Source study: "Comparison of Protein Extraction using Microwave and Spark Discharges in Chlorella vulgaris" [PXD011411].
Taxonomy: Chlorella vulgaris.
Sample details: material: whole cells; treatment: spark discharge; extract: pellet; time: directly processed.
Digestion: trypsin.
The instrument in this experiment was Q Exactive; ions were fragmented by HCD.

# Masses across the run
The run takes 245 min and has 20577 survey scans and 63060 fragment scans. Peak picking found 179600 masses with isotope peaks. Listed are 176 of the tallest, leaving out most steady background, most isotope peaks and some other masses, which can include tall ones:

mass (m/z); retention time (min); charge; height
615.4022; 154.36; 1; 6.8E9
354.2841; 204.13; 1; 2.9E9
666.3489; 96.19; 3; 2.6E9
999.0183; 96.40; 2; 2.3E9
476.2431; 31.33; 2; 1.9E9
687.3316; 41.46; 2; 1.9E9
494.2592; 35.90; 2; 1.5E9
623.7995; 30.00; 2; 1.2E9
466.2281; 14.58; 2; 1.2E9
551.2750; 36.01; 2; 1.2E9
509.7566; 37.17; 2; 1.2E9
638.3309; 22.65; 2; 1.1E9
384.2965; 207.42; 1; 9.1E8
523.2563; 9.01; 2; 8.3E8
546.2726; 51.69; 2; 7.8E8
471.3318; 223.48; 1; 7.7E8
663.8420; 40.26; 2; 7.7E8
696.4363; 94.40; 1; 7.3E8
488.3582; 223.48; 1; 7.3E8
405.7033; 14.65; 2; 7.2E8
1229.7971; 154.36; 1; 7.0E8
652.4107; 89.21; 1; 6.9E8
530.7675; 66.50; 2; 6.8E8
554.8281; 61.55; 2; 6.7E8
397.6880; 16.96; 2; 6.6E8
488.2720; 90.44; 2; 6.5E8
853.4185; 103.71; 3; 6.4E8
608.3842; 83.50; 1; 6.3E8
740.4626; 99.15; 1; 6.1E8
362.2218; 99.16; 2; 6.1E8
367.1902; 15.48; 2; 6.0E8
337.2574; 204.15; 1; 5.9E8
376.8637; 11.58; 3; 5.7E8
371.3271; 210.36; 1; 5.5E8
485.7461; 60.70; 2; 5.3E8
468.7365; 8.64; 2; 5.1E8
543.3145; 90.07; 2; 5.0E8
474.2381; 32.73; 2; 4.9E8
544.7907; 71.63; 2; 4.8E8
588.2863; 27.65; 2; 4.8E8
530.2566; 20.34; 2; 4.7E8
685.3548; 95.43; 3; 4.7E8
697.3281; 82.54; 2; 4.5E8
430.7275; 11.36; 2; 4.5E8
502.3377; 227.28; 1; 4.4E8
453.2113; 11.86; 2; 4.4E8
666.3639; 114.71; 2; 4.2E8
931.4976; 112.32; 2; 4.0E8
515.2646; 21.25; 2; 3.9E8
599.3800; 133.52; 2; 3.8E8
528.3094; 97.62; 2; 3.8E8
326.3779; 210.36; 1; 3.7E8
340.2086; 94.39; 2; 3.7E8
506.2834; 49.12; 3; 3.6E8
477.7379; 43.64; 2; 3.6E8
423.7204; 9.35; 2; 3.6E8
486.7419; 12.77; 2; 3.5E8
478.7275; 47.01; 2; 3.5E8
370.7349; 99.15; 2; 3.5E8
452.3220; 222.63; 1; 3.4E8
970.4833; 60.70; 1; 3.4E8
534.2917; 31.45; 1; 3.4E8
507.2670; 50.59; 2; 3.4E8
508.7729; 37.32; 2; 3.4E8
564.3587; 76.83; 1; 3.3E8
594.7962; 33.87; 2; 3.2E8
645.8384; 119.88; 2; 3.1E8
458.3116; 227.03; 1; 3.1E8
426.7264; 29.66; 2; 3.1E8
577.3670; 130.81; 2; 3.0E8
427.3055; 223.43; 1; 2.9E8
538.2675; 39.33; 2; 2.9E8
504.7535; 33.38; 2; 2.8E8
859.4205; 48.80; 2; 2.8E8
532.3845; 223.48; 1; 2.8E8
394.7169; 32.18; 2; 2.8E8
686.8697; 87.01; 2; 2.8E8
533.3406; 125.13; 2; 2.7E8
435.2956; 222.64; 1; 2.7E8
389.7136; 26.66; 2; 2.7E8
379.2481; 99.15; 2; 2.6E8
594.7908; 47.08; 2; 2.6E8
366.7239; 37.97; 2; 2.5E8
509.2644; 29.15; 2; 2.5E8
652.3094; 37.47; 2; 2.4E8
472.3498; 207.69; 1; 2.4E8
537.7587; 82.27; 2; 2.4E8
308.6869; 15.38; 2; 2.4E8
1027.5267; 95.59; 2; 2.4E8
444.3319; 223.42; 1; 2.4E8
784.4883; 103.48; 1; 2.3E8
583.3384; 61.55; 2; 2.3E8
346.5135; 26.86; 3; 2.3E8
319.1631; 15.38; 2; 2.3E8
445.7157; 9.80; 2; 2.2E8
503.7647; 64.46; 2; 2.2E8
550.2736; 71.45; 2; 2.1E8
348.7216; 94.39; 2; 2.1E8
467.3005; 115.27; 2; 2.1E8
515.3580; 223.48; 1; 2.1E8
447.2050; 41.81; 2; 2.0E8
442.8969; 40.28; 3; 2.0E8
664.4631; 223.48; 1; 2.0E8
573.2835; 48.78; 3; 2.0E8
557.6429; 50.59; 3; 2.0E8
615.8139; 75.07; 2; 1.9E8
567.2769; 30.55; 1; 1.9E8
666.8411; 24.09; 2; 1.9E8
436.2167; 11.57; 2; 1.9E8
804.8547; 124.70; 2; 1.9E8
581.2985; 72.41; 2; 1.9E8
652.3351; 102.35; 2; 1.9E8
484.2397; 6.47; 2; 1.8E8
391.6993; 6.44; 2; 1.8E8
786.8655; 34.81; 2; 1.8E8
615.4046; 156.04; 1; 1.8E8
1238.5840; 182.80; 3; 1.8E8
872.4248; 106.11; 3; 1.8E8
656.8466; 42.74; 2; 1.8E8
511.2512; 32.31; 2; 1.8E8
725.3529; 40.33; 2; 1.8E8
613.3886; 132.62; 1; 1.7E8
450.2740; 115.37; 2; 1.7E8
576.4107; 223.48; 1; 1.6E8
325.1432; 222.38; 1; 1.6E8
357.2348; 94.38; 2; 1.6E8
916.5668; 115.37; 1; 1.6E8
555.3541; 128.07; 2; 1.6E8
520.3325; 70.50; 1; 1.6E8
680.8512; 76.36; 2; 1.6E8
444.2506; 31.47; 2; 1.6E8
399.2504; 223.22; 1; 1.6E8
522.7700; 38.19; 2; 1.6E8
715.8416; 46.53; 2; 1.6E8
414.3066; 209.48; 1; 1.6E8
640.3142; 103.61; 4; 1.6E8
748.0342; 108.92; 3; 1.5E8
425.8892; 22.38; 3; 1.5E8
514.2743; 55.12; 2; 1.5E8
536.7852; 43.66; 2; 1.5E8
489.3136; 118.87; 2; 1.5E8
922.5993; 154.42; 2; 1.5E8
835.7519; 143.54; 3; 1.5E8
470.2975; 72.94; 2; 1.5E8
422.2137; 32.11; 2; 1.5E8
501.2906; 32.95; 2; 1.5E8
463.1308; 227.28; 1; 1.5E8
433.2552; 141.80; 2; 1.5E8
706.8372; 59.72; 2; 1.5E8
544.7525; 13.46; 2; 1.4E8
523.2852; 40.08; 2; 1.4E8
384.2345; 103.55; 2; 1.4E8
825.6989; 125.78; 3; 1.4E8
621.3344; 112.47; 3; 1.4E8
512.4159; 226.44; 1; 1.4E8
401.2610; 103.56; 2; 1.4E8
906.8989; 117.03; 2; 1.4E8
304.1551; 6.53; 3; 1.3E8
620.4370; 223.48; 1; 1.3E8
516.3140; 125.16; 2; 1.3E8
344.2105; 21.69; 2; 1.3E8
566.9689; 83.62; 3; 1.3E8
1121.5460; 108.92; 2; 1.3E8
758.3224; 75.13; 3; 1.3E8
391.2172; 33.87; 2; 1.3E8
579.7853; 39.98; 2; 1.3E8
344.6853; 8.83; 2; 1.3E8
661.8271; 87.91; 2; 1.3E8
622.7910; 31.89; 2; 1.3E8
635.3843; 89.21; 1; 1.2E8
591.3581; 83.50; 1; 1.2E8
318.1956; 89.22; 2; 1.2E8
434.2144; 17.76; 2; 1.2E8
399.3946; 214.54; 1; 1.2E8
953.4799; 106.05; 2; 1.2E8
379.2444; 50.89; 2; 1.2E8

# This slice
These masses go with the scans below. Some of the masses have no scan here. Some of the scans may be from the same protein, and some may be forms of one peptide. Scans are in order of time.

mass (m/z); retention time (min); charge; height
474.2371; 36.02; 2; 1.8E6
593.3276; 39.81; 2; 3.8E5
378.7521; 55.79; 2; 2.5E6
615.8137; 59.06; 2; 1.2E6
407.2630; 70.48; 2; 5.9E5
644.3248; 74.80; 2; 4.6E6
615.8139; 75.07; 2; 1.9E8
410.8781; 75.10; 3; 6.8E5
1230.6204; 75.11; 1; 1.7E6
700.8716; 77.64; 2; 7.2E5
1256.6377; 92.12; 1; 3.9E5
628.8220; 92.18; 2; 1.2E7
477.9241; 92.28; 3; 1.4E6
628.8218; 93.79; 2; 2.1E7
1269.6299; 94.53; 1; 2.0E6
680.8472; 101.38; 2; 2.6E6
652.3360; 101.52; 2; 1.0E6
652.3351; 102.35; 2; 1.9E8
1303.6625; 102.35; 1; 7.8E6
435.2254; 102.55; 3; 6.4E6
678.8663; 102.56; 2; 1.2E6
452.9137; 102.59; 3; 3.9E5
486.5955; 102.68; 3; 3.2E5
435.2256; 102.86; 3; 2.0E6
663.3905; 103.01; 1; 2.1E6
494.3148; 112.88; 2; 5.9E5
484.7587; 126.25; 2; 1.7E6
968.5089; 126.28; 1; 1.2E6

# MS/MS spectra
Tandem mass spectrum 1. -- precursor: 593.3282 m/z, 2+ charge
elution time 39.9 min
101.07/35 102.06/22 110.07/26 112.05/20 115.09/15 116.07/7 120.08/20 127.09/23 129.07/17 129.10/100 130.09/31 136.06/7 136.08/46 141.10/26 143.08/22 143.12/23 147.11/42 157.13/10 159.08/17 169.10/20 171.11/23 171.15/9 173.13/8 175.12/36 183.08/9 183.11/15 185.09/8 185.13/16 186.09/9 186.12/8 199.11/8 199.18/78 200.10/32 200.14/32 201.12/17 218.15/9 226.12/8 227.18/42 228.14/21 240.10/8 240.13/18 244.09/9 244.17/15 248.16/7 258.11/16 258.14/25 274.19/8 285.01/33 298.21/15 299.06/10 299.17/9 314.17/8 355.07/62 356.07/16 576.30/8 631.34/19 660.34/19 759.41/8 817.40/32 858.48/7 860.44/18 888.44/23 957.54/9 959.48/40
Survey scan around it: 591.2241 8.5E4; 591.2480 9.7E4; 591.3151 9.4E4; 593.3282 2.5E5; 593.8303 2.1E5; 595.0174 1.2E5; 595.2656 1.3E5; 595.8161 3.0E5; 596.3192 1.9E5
Shortlist:
  LLAAGEGVQAEK (confidence 90%)
Matched peaks:
y1-18 129.10
a2 199.18
y1 147.11
b2 227.18
y10 959.48
Imm-Q 101.07
int(AAG) 200.10
y8 817.40
y1-17 130.09
y2-18 258.14
y9 888.44
Imm-E 102.06
y6 631.34
int(AGE) 258.11
b3 298.21
int(VQA) 299.17
int(GEG) 244.09
int(AGE-18) 240.10

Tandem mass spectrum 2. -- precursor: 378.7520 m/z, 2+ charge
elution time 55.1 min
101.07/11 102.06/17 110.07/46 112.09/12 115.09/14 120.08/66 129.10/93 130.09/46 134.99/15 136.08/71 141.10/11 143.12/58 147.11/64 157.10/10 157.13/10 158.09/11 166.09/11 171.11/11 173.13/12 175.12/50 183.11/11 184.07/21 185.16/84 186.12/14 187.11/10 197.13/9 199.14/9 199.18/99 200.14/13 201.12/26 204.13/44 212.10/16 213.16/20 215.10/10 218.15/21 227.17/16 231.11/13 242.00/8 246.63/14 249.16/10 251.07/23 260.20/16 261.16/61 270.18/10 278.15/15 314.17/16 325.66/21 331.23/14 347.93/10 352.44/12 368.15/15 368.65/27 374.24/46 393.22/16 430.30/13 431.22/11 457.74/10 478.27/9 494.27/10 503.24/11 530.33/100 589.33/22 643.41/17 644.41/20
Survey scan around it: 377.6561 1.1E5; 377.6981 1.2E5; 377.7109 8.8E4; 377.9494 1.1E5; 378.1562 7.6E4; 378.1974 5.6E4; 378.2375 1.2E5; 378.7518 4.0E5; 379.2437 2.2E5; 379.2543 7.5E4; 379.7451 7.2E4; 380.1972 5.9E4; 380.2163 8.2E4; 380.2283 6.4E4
Shortlist:
  LIGVLGGK (confidence 95%)
Matched peaks:
y6 530.33
a2 199.18
y1-18 129.10
y1 147.11
y3 261.16
y1-17 130.09
y4 374.24
y2 204.13
y7 643.41
b2 227.17
y2-18 186.12
y2-17 187.11
int(IGV) 270.18

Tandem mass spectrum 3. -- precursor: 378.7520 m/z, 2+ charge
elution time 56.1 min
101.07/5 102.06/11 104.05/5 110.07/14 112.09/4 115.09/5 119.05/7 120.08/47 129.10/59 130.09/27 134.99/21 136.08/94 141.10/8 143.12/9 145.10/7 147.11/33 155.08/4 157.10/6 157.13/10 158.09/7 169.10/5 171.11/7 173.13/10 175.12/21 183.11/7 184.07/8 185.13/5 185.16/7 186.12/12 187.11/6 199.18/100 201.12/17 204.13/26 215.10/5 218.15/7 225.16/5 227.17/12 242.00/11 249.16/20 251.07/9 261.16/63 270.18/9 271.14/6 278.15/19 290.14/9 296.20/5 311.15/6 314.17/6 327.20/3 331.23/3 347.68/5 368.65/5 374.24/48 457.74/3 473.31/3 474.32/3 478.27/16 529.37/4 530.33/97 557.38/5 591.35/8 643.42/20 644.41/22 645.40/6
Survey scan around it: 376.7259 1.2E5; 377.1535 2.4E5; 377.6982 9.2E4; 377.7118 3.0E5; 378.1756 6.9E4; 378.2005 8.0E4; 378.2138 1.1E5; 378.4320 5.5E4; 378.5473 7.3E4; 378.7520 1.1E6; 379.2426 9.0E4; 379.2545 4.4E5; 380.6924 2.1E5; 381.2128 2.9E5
The same precursor as scan 2. Recurring here: that scan's b2, y1, y2, y3, y4, y6 and y7.
Shortlist:
  LIGVLGGK (confidence 99%)
Matched peaks:
a2 199.18
y6 530.33
y3 261.16
y1-18 129.10
y4 374.24
y1 147.11
y1-17 130.09
y2 204.13
y7 643.42
b2 227.17
y2-18 186.12
int(IG-28) 143.12
int(IGV) 270.18
int(IG) 171.11
int(GV) 157.10
y2-17 187.11
y5 473.31
int(GVLG) 327.20

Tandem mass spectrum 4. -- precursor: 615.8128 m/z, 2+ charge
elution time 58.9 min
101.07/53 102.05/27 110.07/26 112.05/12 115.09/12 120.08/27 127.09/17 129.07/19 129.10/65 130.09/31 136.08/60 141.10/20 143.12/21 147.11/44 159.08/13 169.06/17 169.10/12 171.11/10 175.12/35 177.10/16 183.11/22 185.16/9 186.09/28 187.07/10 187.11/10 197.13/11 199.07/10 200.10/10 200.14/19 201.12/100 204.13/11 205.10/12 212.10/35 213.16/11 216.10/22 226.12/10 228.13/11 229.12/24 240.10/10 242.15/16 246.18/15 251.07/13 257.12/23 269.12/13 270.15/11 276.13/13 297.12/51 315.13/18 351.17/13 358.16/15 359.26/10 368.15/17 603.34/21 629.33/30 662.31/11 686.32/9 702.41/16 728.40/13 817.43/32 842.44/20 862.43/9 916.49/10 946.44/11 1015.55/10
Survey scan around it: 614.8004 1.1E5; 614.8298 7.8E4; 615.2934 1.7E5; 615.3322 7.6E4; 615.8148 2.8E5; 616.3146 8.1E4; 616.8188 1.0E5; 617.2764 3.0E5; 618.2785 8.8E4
Shortlist:
  EGQVDVDELVK (confidence 99%)
Matched peaks:
y1-18 129.10
Imm-Q 101.07
b3-18 297.12
y1 147.11
y7 817.43
y1-17 130.09
a1 102.05
y5 603.34
b3 315.13
b2-18 169.06
y6 702.41
y2 246.18
int(DEL) 358.16
a2 159.08
b2 187.07
y3 359.26

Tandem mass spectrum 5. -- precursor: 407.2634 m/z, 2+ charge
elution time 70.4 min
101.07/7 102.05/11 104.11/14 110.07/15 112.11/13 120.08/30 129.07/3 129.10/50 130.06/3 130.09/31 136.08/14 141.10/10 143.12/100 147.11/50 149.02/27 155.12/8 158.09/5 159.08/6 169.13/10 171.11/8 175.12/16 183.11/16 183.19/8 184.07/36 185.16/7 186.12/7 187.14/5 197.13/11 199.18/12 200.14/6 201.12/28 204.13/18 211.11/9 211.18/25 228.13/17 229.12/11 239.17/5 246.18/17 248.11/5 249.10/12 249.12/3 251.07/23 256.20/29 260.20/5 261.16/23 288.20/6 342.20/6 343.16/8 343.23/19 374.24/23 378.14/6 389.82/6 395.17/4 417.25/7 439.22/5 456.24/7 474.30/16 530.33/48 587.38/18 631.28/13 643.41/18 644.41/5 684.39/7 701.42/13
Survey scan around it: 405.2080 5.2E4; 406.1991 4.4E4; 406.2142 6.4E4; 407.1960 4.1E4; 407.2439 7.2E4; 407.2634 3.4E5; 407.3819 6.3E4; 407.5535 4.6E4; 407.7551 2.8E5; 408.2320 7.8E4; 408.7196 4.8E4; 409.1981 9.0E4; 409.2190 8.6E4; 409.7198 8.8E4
Relative to scan 2, the neutral mass is about 57.02 Da heavier. The peaks in common include scan 2's y1, y2, y3, y4, y6 and y7.
Shortlist:
  [Carbamidomethyl]-LIGVLGGK (confidence 90%)
Matched peaks:
a1 143.12
y1-18 129.10
y1 147.11
y6 530.33
y1-17 130.09
a2 256.20
y3 261.16
y4 374.24
y2 204.13
y7 643.41
int(LGG) 228.13
b1 171.11
y2-18 186.12

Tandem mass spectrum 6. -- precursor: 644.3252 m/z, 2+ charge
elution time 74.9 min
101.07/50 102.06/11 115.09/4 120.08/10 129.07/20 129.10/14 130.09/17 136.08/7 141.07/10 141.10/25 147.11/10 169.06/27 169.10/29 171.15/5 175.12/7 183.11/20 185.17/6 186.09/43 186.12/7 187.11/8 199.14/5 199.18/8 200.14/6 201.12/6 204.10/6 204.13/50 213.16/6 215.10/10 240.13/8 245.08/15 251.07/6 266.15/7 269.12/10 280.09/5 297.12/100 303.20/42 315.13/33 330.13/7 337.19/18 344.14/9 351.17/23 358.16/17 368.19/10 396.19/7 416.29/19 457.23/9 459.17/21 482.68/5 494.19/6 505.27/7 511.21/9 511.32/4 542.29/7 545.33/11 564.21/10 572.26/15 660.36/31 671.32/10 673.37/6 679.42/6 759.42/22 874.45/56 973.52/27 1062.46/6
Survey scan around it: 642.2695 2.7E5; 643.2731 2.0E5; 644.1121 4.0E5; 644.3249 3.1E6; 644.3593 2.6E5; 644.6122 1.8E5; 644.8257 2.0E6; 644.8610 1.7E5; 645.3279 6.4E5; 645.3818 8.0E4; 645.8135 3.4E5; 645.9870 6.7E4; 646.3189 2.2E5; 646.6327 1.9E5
Shortlist: unidentified

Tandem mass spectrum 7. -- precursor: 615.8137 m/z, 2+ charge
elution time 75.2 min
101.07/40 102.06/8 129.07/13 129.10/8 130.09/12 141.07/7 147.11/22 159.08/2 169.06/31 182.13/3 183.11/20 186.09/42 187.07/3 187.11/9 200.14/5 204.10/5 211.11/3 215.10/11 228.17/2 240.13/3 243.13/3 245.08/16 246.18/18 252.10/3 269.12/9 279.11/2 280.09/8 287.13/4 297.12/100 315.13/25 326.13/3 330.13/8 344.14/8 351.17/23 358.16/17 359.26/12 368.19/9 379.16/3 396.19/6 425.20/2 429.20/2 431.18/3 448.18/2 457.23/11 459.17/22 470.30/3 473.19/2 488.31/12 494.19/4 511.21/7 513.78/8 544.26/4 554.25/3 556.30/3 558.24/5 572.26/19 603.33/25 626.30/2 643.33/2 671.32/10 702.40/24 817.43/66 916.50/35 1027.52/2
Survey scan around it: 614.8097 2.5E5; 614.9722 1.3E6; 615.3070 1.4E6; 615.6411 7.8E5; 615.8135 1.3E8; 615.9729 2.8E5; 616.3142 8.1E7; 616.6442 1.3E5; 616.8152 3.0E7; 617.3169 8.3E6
The same precursor as scan 4, but 16 min later. The peaks in common include that scan's b2, b3, y1, y2, y3, y5, y6 and y7.
Shortlist:
  EGQVDVDELVK (confidence 99%)
Matched peaks:
b3-18 297.12
y7 817.43
int(GQ) 186.09
Imm-Q 101.07
y8 916.50
b2-18 169.06
y5 603.33
b3 315.13
y6 702.40
y1 147.11
int(DVDE) 459.17
y2 246.18
int(DEL) 358.16
int(DE) 245.08
y3 359.26
y4 488.31
y1-17 130.09
int(VDEL) 457.23
int(VD) 215.10
int(VD-28) 187.11
int(VDE) 344.14
y1-18 129.10
int(DVD) 330.13
y9-18(2+) 513.78
a1 102.06
b5-18 511.21
b4-18 396.19
a3 287.13
int(VDE-18) 326.13
b2 187.07
y4-18 470.30
int(EL) 243.13
a2 159.08
y2-18 228.17
int(VDVD) 429.20
y9-17 1027.52

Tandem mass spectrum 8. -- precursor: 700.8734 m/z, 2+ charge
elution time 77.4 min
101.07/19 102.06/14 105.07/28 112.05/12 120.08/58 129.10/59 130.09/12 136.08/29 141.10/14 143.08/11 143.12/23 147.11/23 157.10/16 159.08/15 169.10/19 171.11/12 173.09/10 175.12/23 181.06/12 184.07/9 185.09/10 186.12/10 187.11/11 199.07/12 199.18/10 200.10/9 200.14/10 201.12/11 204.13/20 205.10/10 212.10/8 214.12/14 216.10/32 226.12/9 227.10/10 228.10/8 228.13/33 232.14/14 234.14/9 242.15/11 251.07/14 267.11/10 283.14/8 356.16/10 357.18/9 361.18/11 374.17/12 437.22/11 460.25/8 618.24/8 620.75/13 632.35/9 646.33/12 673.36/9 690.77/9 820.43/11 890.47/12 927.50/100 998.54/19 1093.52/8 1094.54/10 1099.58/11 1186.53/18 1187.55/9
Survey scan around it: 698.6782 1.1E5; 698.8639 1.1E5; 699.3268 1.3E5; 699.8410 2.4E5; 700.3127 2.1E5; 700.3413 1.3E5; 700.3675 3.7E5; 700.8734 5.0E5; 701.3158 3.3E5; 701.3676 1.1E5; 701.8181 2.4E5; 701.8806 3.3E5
Shortlist:
  VGGSTAPALWVEGR as its M+1 isotope (confidence 99%)
Matched peaks:
y8 927.50
a2 129.10
y1 175.12
y9 998.54
b2 157.10
b3 214.12
y2 232.14
Imm-E 102.06
y5 646.33
y3 361.18
y10 1099.58
a3 186.12
int(STAP) 357.18
b4-18 283.14
y4 460.25

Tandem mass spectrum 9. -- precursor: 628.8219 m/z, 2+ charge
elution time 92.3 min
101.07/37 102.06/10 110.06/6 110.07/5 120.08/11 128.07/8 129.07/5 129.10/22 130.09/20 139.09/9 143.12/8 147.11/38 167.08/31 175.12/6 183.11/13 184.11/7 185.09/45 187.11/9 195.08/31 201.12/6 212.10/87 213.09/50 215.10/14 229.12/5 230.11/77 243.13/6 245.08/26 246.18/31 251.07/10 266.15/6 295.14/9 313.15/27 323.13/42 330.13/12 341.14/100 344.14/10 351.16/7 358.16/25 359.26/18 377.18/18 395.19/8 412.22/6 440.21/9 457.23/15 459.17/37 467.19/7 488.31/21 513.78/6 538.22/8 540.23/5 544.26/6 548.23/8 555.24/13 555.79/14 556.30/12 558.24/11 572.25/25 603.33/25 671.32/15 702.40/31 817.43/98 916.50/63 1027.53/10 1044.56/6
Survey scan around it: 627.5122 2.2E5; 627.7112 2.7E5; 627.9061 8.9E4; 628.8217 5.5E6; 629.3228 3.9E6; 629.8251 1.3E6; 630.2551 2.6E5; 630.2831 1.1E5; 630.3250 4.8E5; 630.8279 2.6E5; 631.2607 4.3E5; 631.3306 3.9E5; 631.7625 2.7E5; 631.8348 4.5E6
Compared with scan 7, this peptide measures about 26.02 Da heavier. Shared peaks include that scan's y1, y2, y3, y4, y5, y6, y7 and y8. Shifted by that mass: scan 7's b2 to 213.09, b3 to 341.14.
Shortlist:
  [Delta:H(2)C(2)]-EGQVDVDELVK (confidence 85%)
Matched peaks:
b3 341.14
y7 817.43
y8 916.50
b2 213.09
a2 185.09
b3-18 323.13
y1 147.11
Imm-Q 101.07
int(DVDE) 459.17
b2-18 195.08
y2 246.18
y6 702.40
a3 313.15
int(DE) 245.08
y5 603.33
int(DEL) 358.16
y1-18 129.10
y4 488.31
y1-17 130.09
y3 359.26
int(VDEL) 457.23
int(VD) 215.10
b5 555.24
int(DVD) 330.13
int(VDE) 344.14
Imm-E 102.06
y9-17 1027.53
int(VD-28) 187.11
b4 440.21
b5-17 538.22
a1 128.07
a4 412.22
y9-18(2+) 513.78
y9 1044.56
int(EL) 243.13

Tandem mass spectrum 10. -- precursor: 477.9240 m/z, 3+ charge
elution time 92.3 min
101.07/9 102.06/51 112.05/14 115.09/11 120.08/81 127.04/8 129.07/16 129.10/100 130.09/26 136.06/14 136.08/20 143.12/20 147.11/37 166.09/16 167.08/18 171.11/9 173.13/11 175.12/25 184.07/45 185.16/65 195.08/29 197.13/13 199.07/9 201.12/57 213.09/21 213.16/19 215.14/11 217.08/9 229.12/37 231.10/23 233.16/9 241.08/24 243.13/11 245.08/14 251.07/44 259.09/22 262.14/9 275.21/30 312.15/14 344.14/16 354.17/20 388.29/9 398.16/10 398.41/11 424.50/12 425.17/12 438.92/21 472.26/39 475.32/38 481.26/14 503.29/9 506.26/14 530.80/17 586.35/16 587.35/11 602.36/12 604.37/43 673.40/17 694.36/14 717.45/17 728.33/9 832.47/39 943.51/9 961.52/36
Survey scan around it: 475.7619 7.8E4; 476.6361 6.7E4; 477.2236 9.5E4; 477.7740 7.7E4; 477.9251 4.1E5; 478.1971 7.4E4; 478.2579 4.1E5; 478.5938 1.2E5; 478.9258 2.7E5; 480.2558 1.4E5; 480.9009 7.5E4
Shortlist:
  EELVEDIESLKK (confidence 99%)
Matched peaks:
y1-18 129.10
a1 102.06
y5 604.37
y7 832.47
y4 475.32
y1 147.11
y8 961.52
y2 275.21
y1-17 130.09
b2-18 241.08
a2 231.10
b2 259.09
b3-18 354.17
y9(2+) 530.80
y6 717.45
y5-18 586.35
int(VED) 344.14
y8(2+) 481.26
y8-18 943.51
y3 388.29

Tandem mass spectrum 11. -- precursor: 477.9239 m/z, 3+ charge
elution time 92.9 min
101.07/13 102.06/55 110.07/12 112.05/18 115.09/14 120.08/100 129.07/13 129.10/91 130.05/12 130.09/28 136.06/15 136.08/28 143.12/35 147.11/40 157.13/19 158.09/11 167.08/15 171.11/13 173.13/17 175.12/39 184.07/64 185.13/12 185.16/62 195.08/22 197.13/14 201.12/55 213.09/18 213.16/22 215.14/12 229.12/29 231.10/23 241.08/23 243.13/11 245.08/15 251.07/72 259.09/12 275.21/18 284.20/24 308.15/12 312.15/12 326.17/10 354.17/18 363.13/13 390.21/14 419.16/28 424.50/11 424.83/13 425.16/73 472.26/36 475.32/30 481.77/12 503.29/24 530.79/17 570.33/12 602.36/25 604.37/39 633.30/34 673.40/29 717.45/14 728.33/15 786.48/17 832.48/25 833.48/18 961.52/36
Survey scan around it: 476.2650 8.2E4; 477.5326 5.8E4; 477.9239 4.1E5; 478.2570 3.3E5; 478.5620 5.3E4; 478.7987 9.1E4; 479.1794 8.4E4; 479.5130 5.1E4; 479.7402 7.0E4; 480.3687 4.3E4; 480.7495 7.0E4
Same precursor as scan 10. The peaks in common include that scan's y1, y2, y4, y5, y6, y7, y8 and y9(2+).
Shortlist:
  EELVEDIESLKK (confidence 99%)
Matched peaks:
y1-18 129.10
a1 102.06
y1 147.11
y5 604.37
y8 961.52
y4 475.32
y1-17 130.09
y7 832.48
b2-18 241.08
a2 231.10
b3-18 354.17
y2 275.21
y9(2+) 530.79
y6 717.45
b2 259.09

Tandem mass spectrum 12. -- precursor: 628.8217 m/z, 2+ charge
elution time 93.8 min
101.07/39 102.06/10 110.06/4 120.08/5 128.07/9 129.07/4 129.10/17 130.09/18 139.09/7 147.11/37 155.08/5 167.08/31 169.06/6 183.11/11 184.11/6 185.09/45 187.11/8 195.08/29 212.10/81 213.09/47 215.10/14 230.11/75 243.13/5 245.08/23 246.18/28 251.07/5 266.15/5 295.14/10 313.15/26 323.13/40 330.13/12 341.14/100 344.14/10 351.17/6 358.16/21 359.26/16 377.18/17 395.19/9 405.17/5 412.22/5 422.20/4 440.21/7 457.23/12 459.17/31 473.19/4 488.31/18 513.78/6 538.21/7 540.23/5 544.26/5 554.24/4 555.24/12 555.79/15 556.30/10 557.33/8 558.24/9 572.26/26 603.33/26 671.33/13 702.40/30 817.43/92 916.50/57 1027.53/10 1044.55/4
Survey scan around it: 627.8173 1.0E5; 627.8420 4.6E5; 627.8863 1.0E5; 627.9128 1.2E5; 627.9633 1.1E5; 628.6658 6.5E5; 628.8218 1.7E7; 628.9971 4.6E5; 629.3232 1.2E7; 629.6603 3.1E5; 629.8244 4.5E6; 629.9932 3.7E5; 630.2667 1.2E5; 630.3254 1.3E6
The same precursor as scan 9. Shared peaks include scan 9's y2, y3, y4, y5, y6, y7, y8 and y9.
Shortlist:
  [Delta:H(2)C(2)]-EGQVDVDELVK (confidence 80%)
Matched peaks:
b3 341.14
y7 817.43
y8 916.50
b2 213.09
a2 185.09
b3-18 323.13
Imm-Q 101.07
y1 147.11
int(DVDE) 459.17
y6 702.40
b2-18 195.08
y2 246.18
a3 313.15
y5 603.33
int(DE) 245.08
int(DEL) 358.16
y4 488.31
y1-17 130.09
y1-18 129.10
y3 359.26
int(VD) 215.10
int(DVD) 330.13
int(VDEL) 457.23
b5 555.24
Imm-E 102.06
y9-17 1027.53
int(VDE) 344.14
a1 128.07
int(VD-28) 187.11
b5-17 538.21
b4 440.21
y9-18(2+) 513.78
a4 412.22
int(EL) 243.13
b4-18 422.20
y9 1044.55

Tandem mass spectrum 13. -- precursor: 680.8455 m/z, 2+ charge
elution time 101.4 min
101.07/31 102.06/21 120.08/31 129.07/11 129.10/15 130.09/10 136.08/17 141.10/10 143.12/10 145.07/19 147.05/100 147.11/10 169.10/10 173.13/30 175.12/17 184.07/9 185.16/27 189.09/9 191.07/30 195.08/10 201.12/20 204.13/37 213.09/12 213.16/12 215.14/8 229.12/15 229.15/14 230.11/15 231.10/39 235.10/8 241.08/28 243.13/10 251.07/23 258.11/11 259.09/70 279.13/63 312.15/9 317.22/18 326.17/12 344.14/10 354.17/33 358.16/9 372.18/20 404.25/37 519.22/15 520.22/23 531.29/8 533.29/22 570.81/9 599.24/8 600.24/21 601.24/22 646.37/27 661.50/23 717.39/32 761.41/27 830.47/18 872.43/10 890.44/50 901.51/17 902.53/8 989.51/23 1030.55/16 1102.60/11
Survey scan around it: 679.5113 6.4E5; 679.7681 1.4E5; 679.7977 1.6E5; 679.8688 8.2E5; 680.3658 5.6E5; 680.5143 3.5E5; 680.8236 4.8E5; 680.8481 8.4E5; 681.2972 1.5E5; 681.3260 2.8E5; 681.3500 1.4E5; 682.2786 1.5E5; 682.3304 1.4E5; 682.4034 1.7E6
Shortlist: no confident match

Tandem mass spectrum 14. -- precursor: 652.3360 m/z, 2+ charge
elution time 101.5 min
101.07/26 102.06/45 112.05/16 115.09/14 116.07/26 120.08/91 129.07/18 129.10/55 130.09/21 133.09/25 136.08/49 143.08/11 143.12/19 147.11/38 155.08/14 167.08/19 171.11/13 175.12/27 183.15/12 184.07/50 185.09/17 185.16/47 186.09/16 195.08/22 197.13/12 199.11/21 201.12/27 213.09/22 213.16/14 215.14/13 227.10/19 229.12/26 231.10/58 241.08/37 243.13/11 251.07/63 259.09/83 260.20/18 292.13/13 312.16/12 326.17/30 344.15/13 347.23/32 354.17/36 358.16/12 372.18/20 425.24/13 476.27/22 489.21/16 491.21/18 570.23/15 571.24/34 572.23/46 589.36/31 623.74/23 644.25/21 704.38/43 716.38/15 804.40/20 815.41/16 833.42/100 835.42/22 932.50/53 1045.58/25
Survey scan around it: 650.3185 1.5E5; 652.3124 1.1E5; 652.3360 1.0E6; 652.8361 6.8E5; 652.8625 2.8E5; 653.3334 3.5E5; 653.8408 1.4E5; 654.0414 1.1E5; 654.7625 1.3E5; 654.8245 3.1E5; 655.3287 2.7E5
Against scan 11, this peptide measures about 128.09 Da lighter. The peaks in common include that scan's b2 and y1. Shifted by that mass: that scan's y4 to 347.23 (y3 here), y5 to 476.27 (y4 here), y6 to 589.36 (y5 here), y7 to 704.38 (y6 here), y8 to 833.42 (y7 here).
Shortlist:
  EELVEDIESLK (confidence 99%)
Matched peaks:
y7 833.42
b2 259.09
a2 231.10
y1-18 129.10
y8 932.50
a1 102.06
y6 704.38
y1 147.11
b2-18 241.08
b3-18 354.17
y3 347.23
y5 589.36
y9 1045.58
y4 476.27
y1-17 130.09
b3 372.18
y2 260.20
y7-18 815.41
int(VED) 344.15
int(EDI) 358.16

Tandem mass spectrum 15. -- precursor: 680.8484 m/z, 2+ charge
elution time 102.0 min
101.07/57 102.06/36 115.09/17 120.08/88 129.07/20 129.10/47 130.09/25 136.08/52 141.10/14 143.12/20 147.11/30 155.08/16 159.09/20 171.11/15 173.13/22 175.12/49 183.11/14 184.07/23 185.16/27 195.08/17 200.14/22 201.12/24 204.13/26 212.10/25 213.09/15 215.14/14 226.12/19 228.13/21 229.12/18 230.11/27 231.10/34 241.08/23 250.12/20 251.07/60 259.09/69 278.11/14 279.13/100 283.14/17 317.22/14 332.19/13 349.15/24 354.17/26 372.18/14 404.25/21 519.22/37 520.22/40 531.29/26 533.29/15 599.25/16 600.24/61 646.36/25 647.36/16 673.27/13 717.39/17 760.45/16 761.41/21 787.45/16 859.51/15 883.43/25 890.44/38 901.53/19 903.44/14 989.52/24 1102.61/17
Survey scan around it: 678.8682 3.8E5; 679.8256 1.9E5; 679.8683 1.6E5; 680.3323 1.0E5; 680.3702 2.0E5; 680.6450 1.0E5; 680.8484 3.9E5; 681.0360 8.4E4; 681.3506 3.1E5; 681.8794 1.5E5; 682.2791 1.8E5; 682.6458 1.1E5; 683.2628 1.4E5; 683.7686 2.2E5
Shortlist: no peptide assigned

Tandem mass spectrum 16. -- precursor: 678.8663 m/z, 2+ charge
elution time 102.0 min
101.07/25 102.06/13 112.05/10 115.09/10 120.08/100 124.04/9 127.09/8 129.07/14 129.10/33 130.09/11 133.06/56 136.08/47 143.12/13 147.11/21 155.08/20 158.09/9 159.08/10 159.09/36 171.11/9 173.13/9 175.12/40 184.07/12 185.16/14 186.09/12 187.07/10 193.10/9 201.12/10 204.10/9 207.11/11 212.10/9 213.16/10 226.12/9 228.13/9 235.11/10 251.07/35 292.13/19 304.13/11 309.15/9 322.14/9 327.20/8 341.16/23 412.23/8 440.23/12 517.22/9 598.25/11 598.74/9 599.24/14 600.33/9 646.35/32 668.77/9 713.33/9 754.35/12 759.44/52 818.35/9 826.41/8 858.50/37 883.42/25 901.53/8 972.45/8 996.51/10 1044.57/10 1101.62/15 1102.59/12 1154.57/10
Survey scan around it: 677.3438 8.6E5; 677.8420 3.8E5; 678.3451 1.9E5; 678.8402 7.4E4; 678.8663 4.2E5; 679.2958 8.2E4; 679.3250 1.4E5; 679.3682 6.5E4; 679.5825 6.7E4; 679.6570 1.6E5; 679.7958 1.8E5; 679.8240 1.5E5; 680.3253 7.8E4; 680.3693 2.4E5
Shortlist:
  GTPGWVLTELQR (confidence 99%)
Matched peaks:
y6 759.44
y1 175.12
y7 858.50
Imm-W 159.09
y5 646.35
Imm-Q 101.07
Imm-E 102.06
int(PGWV) 440.23
y8 1044.57
b2 159.08
a3 228.13
y1-17 158.09

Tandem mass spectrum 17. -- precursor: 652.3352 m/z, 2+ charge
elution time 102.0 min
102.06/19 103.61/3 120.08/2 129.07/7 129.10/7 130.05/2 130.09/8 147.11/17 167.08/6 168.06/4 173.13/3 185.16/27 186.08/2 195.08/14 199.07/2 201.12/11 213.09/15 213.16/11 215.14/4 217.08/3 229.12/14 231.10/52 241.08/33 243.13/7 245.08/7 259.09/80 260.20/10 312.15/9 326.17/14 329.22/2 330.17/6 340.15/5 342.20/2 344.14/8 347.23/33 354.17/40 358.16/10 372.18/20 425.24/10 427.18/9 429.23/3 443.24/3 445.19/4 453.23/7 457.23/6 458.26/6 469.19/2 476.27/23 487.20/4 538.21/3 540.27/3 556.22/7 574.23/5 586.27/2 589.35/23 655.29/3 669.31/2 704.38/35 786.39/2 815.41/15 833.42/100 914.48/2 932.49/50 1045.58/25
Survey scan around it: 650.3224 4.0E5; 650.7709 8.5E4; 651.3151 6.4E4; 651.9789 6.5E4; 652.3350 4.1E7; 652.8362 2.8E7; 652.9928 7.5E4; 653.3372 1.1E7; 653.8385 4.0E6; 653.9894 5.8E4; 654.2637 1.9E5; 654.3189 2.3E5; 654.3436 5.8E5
The same precursor as scan 14. The peaks in common include that scan's y2, y3, y4, y5, y6, y7, y8 and y9.
Shortlist:
  EELVEDIESLK (confidence 99%)
Matched peaks:
y7 833.42
b2 259.09
a2 231.10
y8 932.49
b3-18 354.17
y6 704.38
b2-18 241.08
y3 347.23
int(LV-28) 185.16
y9 1045.58
y5 589.35
y4 476.27
b3 372.18
a1 102.06
y1 147.11
y7-18 815.41
int(VE) 229.12
int(SL) 201.12
int(LV) 213.16
y2 260.20
int(EDI) 358.16
int(IES-18) 312.15
y1-17 130.09
int(VED) 344.14
int(EL) 243.13
int(ED) 245.08
y1-18 129.10
b4-18 453.23
int(IES) 330.17
int(LVED) 457.23
y4-18 458.26
int(EDI-18) 340.15
int(EDIE) 487.20
int(EL-28) 215.14
int(DIES) 445.19
int(SL-28) 173.13
int(ES) 217.08
int(ES-18) 199.07
int(ELV) 342.20
y3-18 329.22
y8-18 914.48

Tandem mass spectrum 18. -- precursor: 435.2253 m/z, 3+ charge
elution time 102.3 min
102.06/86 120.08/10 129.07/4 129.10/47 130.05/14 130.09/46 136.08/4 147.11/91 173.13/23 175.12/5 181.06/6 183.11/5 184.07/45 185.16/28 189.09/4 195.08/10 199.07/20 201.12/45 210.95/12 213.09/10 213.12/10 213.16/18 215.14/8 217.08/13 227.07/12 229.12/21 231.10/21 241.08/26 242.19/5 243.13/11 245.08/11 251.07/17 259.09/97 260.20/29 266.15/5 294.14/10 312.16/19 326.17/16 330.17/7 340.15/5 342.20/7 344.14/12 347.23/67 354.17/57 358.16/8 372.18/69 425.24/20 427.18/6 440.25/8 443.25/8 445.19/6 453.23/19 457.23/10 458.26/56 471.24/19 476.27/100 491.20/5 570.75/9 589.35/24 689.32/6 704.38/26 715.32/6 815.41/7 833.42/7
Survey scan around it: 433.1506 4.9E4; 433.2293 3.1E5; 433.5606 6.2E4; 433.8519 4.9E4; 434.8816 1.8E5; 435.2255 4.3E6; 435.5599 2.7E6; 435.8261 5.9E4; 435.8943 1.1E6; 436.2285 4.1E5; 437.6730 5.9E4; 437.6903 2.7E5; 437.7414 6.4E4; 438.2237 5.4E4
Same neutral mass as scan 17, at another charge and at about the same time. The peaks in common include scan 17's b3, y1, y2, y3, y4, y5, y6 and y7.
Shortlist:
  EELVEDIESLK (confidence 99%)
Matched peaks:
y4 476.27
b2 259.09
y1 147.11
a1 102.06
b3 372.18
y3 347.23
b3-18 354.17
y4-18 458.26
y1-18 129.10
y1-17 130.09
int(SL) 201.12
y2 260.20
int(LV-28) 185.16
b2-18 241.08
y6 704.38
y5 589.35
int(SL-28) 173.13
a2 231.10
int(VE) 229.12
int(ES-18) 199.07
b4-18 453.23
b4 471.24
int(IES-18) 312.16
int(LV) 213.16
int(ES) 217.08
int(ED-18) 227.07
int(VED) 344.14
int(EL) 243.13
int(ED) 245.08
int(LVED) 457.23
int(EDI) 358.16
int(EL-28) 215.14
a4 443.25
int(IES) 330.17
y7-18 815.41
y7 833.42
int(ELV) 342.20
int(DIES) 445.19
b6 715.32
y2-18 242.19
int(SL-18) 183.11
int(EDI-18) 340.15
int(ES-28) 189.09

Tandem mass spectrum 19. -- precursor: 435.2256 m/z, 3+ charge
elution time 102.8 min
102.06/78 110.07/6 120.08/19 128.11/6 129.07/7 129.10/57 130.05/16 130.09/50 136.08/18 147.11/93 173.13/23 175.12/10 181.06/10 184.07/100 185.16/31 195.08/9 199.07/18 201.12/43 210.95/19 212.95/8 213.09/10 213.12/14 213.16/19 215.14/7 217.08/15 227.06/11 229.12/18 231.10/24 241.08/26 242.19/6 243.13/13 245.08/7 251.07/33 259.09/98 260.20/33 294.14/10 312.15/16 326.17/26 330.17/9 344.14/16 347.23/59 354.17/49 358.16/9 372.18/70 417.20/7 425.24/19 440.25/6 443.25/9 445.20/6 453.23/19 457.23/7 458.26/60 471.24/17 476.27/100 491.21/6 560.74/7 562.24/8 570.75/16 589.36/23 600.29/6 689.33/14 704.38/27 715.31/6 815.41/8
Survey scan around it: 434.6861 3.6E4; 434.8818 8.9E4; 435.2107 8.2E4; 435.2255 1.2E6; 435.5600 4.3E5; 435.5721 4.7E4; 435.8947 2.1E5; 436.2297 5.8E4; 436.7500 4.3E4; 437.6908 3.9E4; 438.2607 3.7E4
The same neutral mass as scan 17, at another charge. Recurring here: scan 17's b2, b3, y1, y2, y3, y4, y5 and y6.
Shortlist:
  EELVEDIESLK (confidence 99%)
Matched peaks:
y4 476.27
b2 259.09
y1 147.11
a1 102.06
b3 372.18
y4-18 458.26
y3 347.23
y1-18 129.10
y1-17 130.09
b3-18 354.17
int(SL) 201.12
y2 260.20
int(LV-28) 185.16
y6 704.38
b2-18 241.08
a2 231.10
y5 589.36
int(SL-28) 173.13
b4-18 453.23
int(LV) 213.16
int(ES-18) 199.07
int(VE) 229.12
b4 471.24
int(VED) 344.14
int(IES-18) 312.15
int(ES) 217.08
int(EL) 243.13
int(ED-18) 227.06
int(IES) 330.17
int(EDI) 358.16
a4 443.25
y7-18 815.41
int(EL-28) 215.14
int(ED) 245.08
int(LVED) 457.23
b6 715.31
b5 600.29
y2-18 242.19

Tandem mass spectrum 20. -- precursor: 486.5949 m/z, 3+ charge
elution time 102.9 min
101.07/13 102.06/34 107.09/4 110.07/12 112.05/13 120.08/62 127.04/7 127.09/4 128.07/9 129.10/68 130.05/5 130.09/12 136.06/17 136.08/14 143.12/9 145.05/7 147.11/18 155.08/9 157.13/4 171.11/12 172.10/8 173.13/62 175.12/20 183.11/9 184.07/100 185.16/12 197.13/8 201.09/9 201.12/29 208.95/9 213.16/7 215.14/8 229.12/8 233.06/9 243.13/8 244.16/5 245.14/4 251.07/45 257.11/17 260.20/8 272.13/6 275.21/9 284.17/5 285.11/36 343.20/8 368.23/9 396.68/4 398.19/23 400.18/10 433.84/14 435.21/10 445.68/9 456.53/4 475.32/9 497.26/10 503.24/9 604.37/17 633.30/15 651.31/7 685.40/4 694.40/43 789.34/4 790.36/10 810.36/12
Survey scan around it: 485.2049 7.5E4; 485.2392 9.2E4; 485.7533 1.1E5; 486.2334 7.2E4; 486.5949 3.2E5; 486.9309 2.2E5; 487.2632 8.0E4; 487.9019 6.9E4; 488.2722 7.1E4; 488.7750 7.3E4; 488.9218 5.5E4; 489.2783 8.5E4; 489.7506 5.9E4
Against scan 10, the neutral mass is about 26.01 Da heavier. Shared peaks include that scan's y1, y2, y4 and y5. Moved by the same mass: that scan's b2 to 285.11.
Shortlist:
  [Delta:H(2)C(2)]-EELVEDIESLKK (confidence 90%)
Matched peaks:
y1-18 129.10
b2 285.11
Imm-E 102.06
b3 398.19
y1 147.11
a2 257.11
y5 604.37
y1-17 130.09
b4 497.26
y2 275.21
a1 128.07
y4 475.32

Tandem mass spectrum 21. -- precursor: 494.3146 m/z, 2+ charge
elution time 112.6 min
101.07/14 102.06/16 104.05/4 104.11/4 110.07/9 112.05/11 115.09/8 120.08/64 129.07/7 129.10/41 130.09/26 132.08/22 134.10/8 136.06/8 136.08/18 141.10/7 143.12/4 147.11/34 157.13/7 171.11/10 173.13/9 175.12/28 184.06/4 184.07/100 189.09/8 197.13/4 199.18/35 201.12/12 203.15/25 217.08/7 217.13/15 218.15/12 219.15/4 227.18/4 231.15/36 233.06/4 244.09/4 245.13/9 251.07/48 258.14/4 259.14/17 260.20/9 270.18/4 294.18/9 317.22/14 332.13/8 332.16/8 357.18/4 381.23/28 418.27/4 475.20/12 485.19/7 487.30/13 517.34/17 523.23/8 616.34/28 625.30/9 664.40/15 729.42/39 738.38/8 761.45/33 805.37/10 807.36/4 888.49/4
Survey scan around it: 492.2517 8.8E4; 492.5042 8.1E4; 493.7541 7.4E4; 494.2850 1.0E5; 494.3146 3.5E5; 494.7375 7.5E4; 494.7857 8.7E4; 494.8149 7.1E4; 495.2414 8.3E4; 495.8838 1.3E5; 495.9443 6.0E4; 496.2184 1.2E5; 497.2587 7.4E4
Shortlist:
  LLPFSIGLK (confidence 90%)
Matched peaks:
Imm-F 120.08
y1-18 129.10
a2 199.18
y1 147.11
y7 761.45
y7(2+) 381.23
y1-17 130.09
y5 517.34
y6 664.40
y3 317.22
y2 260.20
int(PFS) 332.16
int(SIG) 258.14
b2 227.18

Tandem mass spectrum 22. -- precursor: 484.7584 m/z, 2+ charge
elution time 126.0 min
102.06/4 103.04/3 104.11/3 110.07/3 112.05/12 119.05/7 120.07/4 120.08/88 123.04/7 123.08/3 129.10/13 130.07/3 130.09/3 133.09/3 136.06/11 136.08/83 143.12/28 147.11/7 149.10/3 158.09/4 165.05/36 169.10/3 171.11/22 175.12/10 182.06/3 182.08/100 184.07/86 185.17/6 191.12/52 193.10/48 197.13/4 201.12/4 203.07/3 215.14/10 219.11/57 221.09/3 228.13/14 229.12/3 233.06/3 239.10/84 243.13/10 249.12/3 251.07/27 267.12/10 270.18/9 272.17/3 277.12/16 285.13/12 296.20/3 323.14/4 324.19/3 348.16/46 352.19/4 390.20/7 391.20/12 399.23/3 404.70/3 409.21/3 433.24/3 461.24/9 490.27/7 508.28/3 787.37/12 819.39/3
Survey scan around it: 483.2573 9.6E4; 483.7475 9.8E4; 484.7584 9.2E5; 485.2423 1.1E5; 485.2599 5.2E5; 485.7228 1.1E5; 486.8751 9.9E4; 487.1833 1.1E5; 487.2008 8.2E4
Shortlist:
  AFELVGLGY (confidence 99%)
Matched peaks:
y1 182.08
Imm-F 120.08
y2 239.10
Imm-Y 136.08
b2 219.11
a2 191.12
b3 348.16
int(GL-28) 143.12
int(GL) 171.11
int(FE) 277.12
int(GLG) 228.13
y4-18 391.20
int(EL-28) 215.14
int(EL) 243.13
b4 461.24
int(LVG) 270.18
int(FEL) 390.20
y3 352.19
Imm-E 102.06
int(FE-28) 249.12
y5 508.28
y2-18 221.09
y4 409.21
a4 433.24
int(ELVG) 399.23

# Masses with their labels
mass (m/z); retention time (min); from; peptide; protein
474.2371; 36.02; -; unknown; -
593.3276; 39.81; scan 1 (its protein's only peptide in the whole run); LLAAGEGVQAEK; Stress regulated protein (A0A9D4Z0G6) (rests on one peptide)
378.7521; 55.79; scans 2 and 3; LIGVLGGK; Uncharacterized protein (A0A9D4TWH7)
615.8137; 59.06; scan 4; EGQVDVDELVK; Cyanobacterial aminoacyl-tRNA synthetase CAAD domain-containing protein (A0A9D4Z121)
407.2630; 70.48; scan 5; [Carbamidomethyl]-LIGVLGGK; Uncharacterized protein (A0A9D4TWH7)
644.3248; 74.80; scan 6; unknown; -
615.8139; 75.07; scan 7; EGQVDVDELVK; Cyanobacterial aminoacyl-tRNA synthetase CAAD domain-containing protein (A0A9D4Z121)
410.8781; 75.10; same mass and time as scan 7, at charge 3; EGQVDVDELVK; Cyanobacterial aminoacyl-tRNA synthetase CAAD domain-containing protein (A0A9D4Z121)
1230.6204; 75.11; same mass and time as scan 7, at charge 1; EGQVDVDELVK; Cyanobacterial aminoacyl-tRNA synthetase CAAD domain-containing protein (A0A9D4Z121)
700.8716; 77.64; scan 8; VGGSTAPALWVEGR as its M+1 isotope; Uncharacterized protein (A0A9D4TWH7)
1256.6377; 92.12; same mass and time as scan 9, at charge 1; [Delta:H(2)C(2)]-EGQVDVDELVK; Cyanobacterial aminoacyl-tRNA synthetase CAAD domain-containing protein (A0A9D4Z121)
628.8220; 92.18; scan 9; [Delta:H(2)C(2)]-EGQVDVDELVK; Cyanobacterial aminoacyl-tRNA synthetase CAAD domain-containing protein (A0A9D4Z121)
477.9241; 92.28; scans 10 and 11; EELVEDIESLKK; Cyanobacterial aminoacyl-tRNA synthetase CAAD domain-containing protein (A0A9D4Z121)
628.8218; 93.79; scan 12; [Delta:H(2)C(2)]-EGQVDVDELVK (uncertain); Cyanobacterial aminoacyl-tRNA synthetase CAAD domain-containing protein (A0A9D4Z121), if the peptide is right
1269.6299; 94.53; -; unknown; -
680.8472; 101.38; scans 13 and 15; unknown; -
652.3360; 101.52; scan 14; EELVEDIESLK; Cyanobacterial aminoacyl-tRNA synthetase CAAD domain-containing protein (A0A9D4Z121)
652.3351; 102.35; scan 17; EELVEDIESLK; Cyanobacterial aminoacyl-tRNA synthetase CAAD domain-containing protein (A0A9D4Z121)
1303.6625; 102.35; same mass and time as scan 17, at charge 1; EELVEDIESLK; Cyanobacterial aminoacyl-tRNA synthetase CAAD domain-containing protein (A0A9D4Z121)
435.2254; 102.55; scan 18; EELVEDIESLK; Cyanobacterial aminoacyl-tRNA synthetase CAAD domain-containing protein (A0A9D4Z121)
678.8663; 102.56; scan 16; GTPGWVLTELQR; Uncharacterized protein (A0A9D4TWH7)
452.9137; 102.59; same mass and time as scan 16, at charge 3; GTPGWVLTELQR; Uncharacterized protein (A0A9D4TWH7)
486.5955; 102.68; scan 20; [Delta:H(2)C(2)]-EELVEDIESLKK; Cyanobacterial aminoacyl-tRNA synthetase CAAD domain-containing protein (A0A9D4Z121)
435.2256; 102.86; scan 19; EELVEDIESLK; Cyanobacterial aminoacyl-tRNA synthetase CAAD domain-containing protein (A0A9D4Z121)
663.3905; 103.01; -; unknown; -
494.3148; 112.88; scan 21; LLPFSIGLK; Uncharacterized protein (A0A9D4TWH7)
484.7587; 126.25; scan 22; AFELVGLGY; Cyanobacterial aminoacyl-tRNA synthetase CAAD domain-containing protein (A0A9D4Z121)
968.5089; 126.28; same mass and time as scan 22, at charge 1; AFELVGLGY; Cyanobacterial aminoacyl-tRNA synthetase CAAD domain-containing protein (A0A9D4Z121)

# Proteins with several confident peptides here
- Scans 2, 3, 5, 8, 16 and 21: 4 peptides of Uncharacterized protein (D9Q98_002430, A0A9D4TWH7). These scans cover residues 91-98, 109-117 and 286-311 of its 320 residues.
- Scans 4, 7, 9, 10, 11, 14, 17, 18, 19, 20 and 22: 4 peptides of Cyanobacterial aminoacyl-tRNA synthetase CAAD domain-containing protein (D9Q98_002228, A0A9D4Z121). These scans cover residues 57-67, 112-120 and 136-147 of its 153 residues. Scan 12 may belong here too.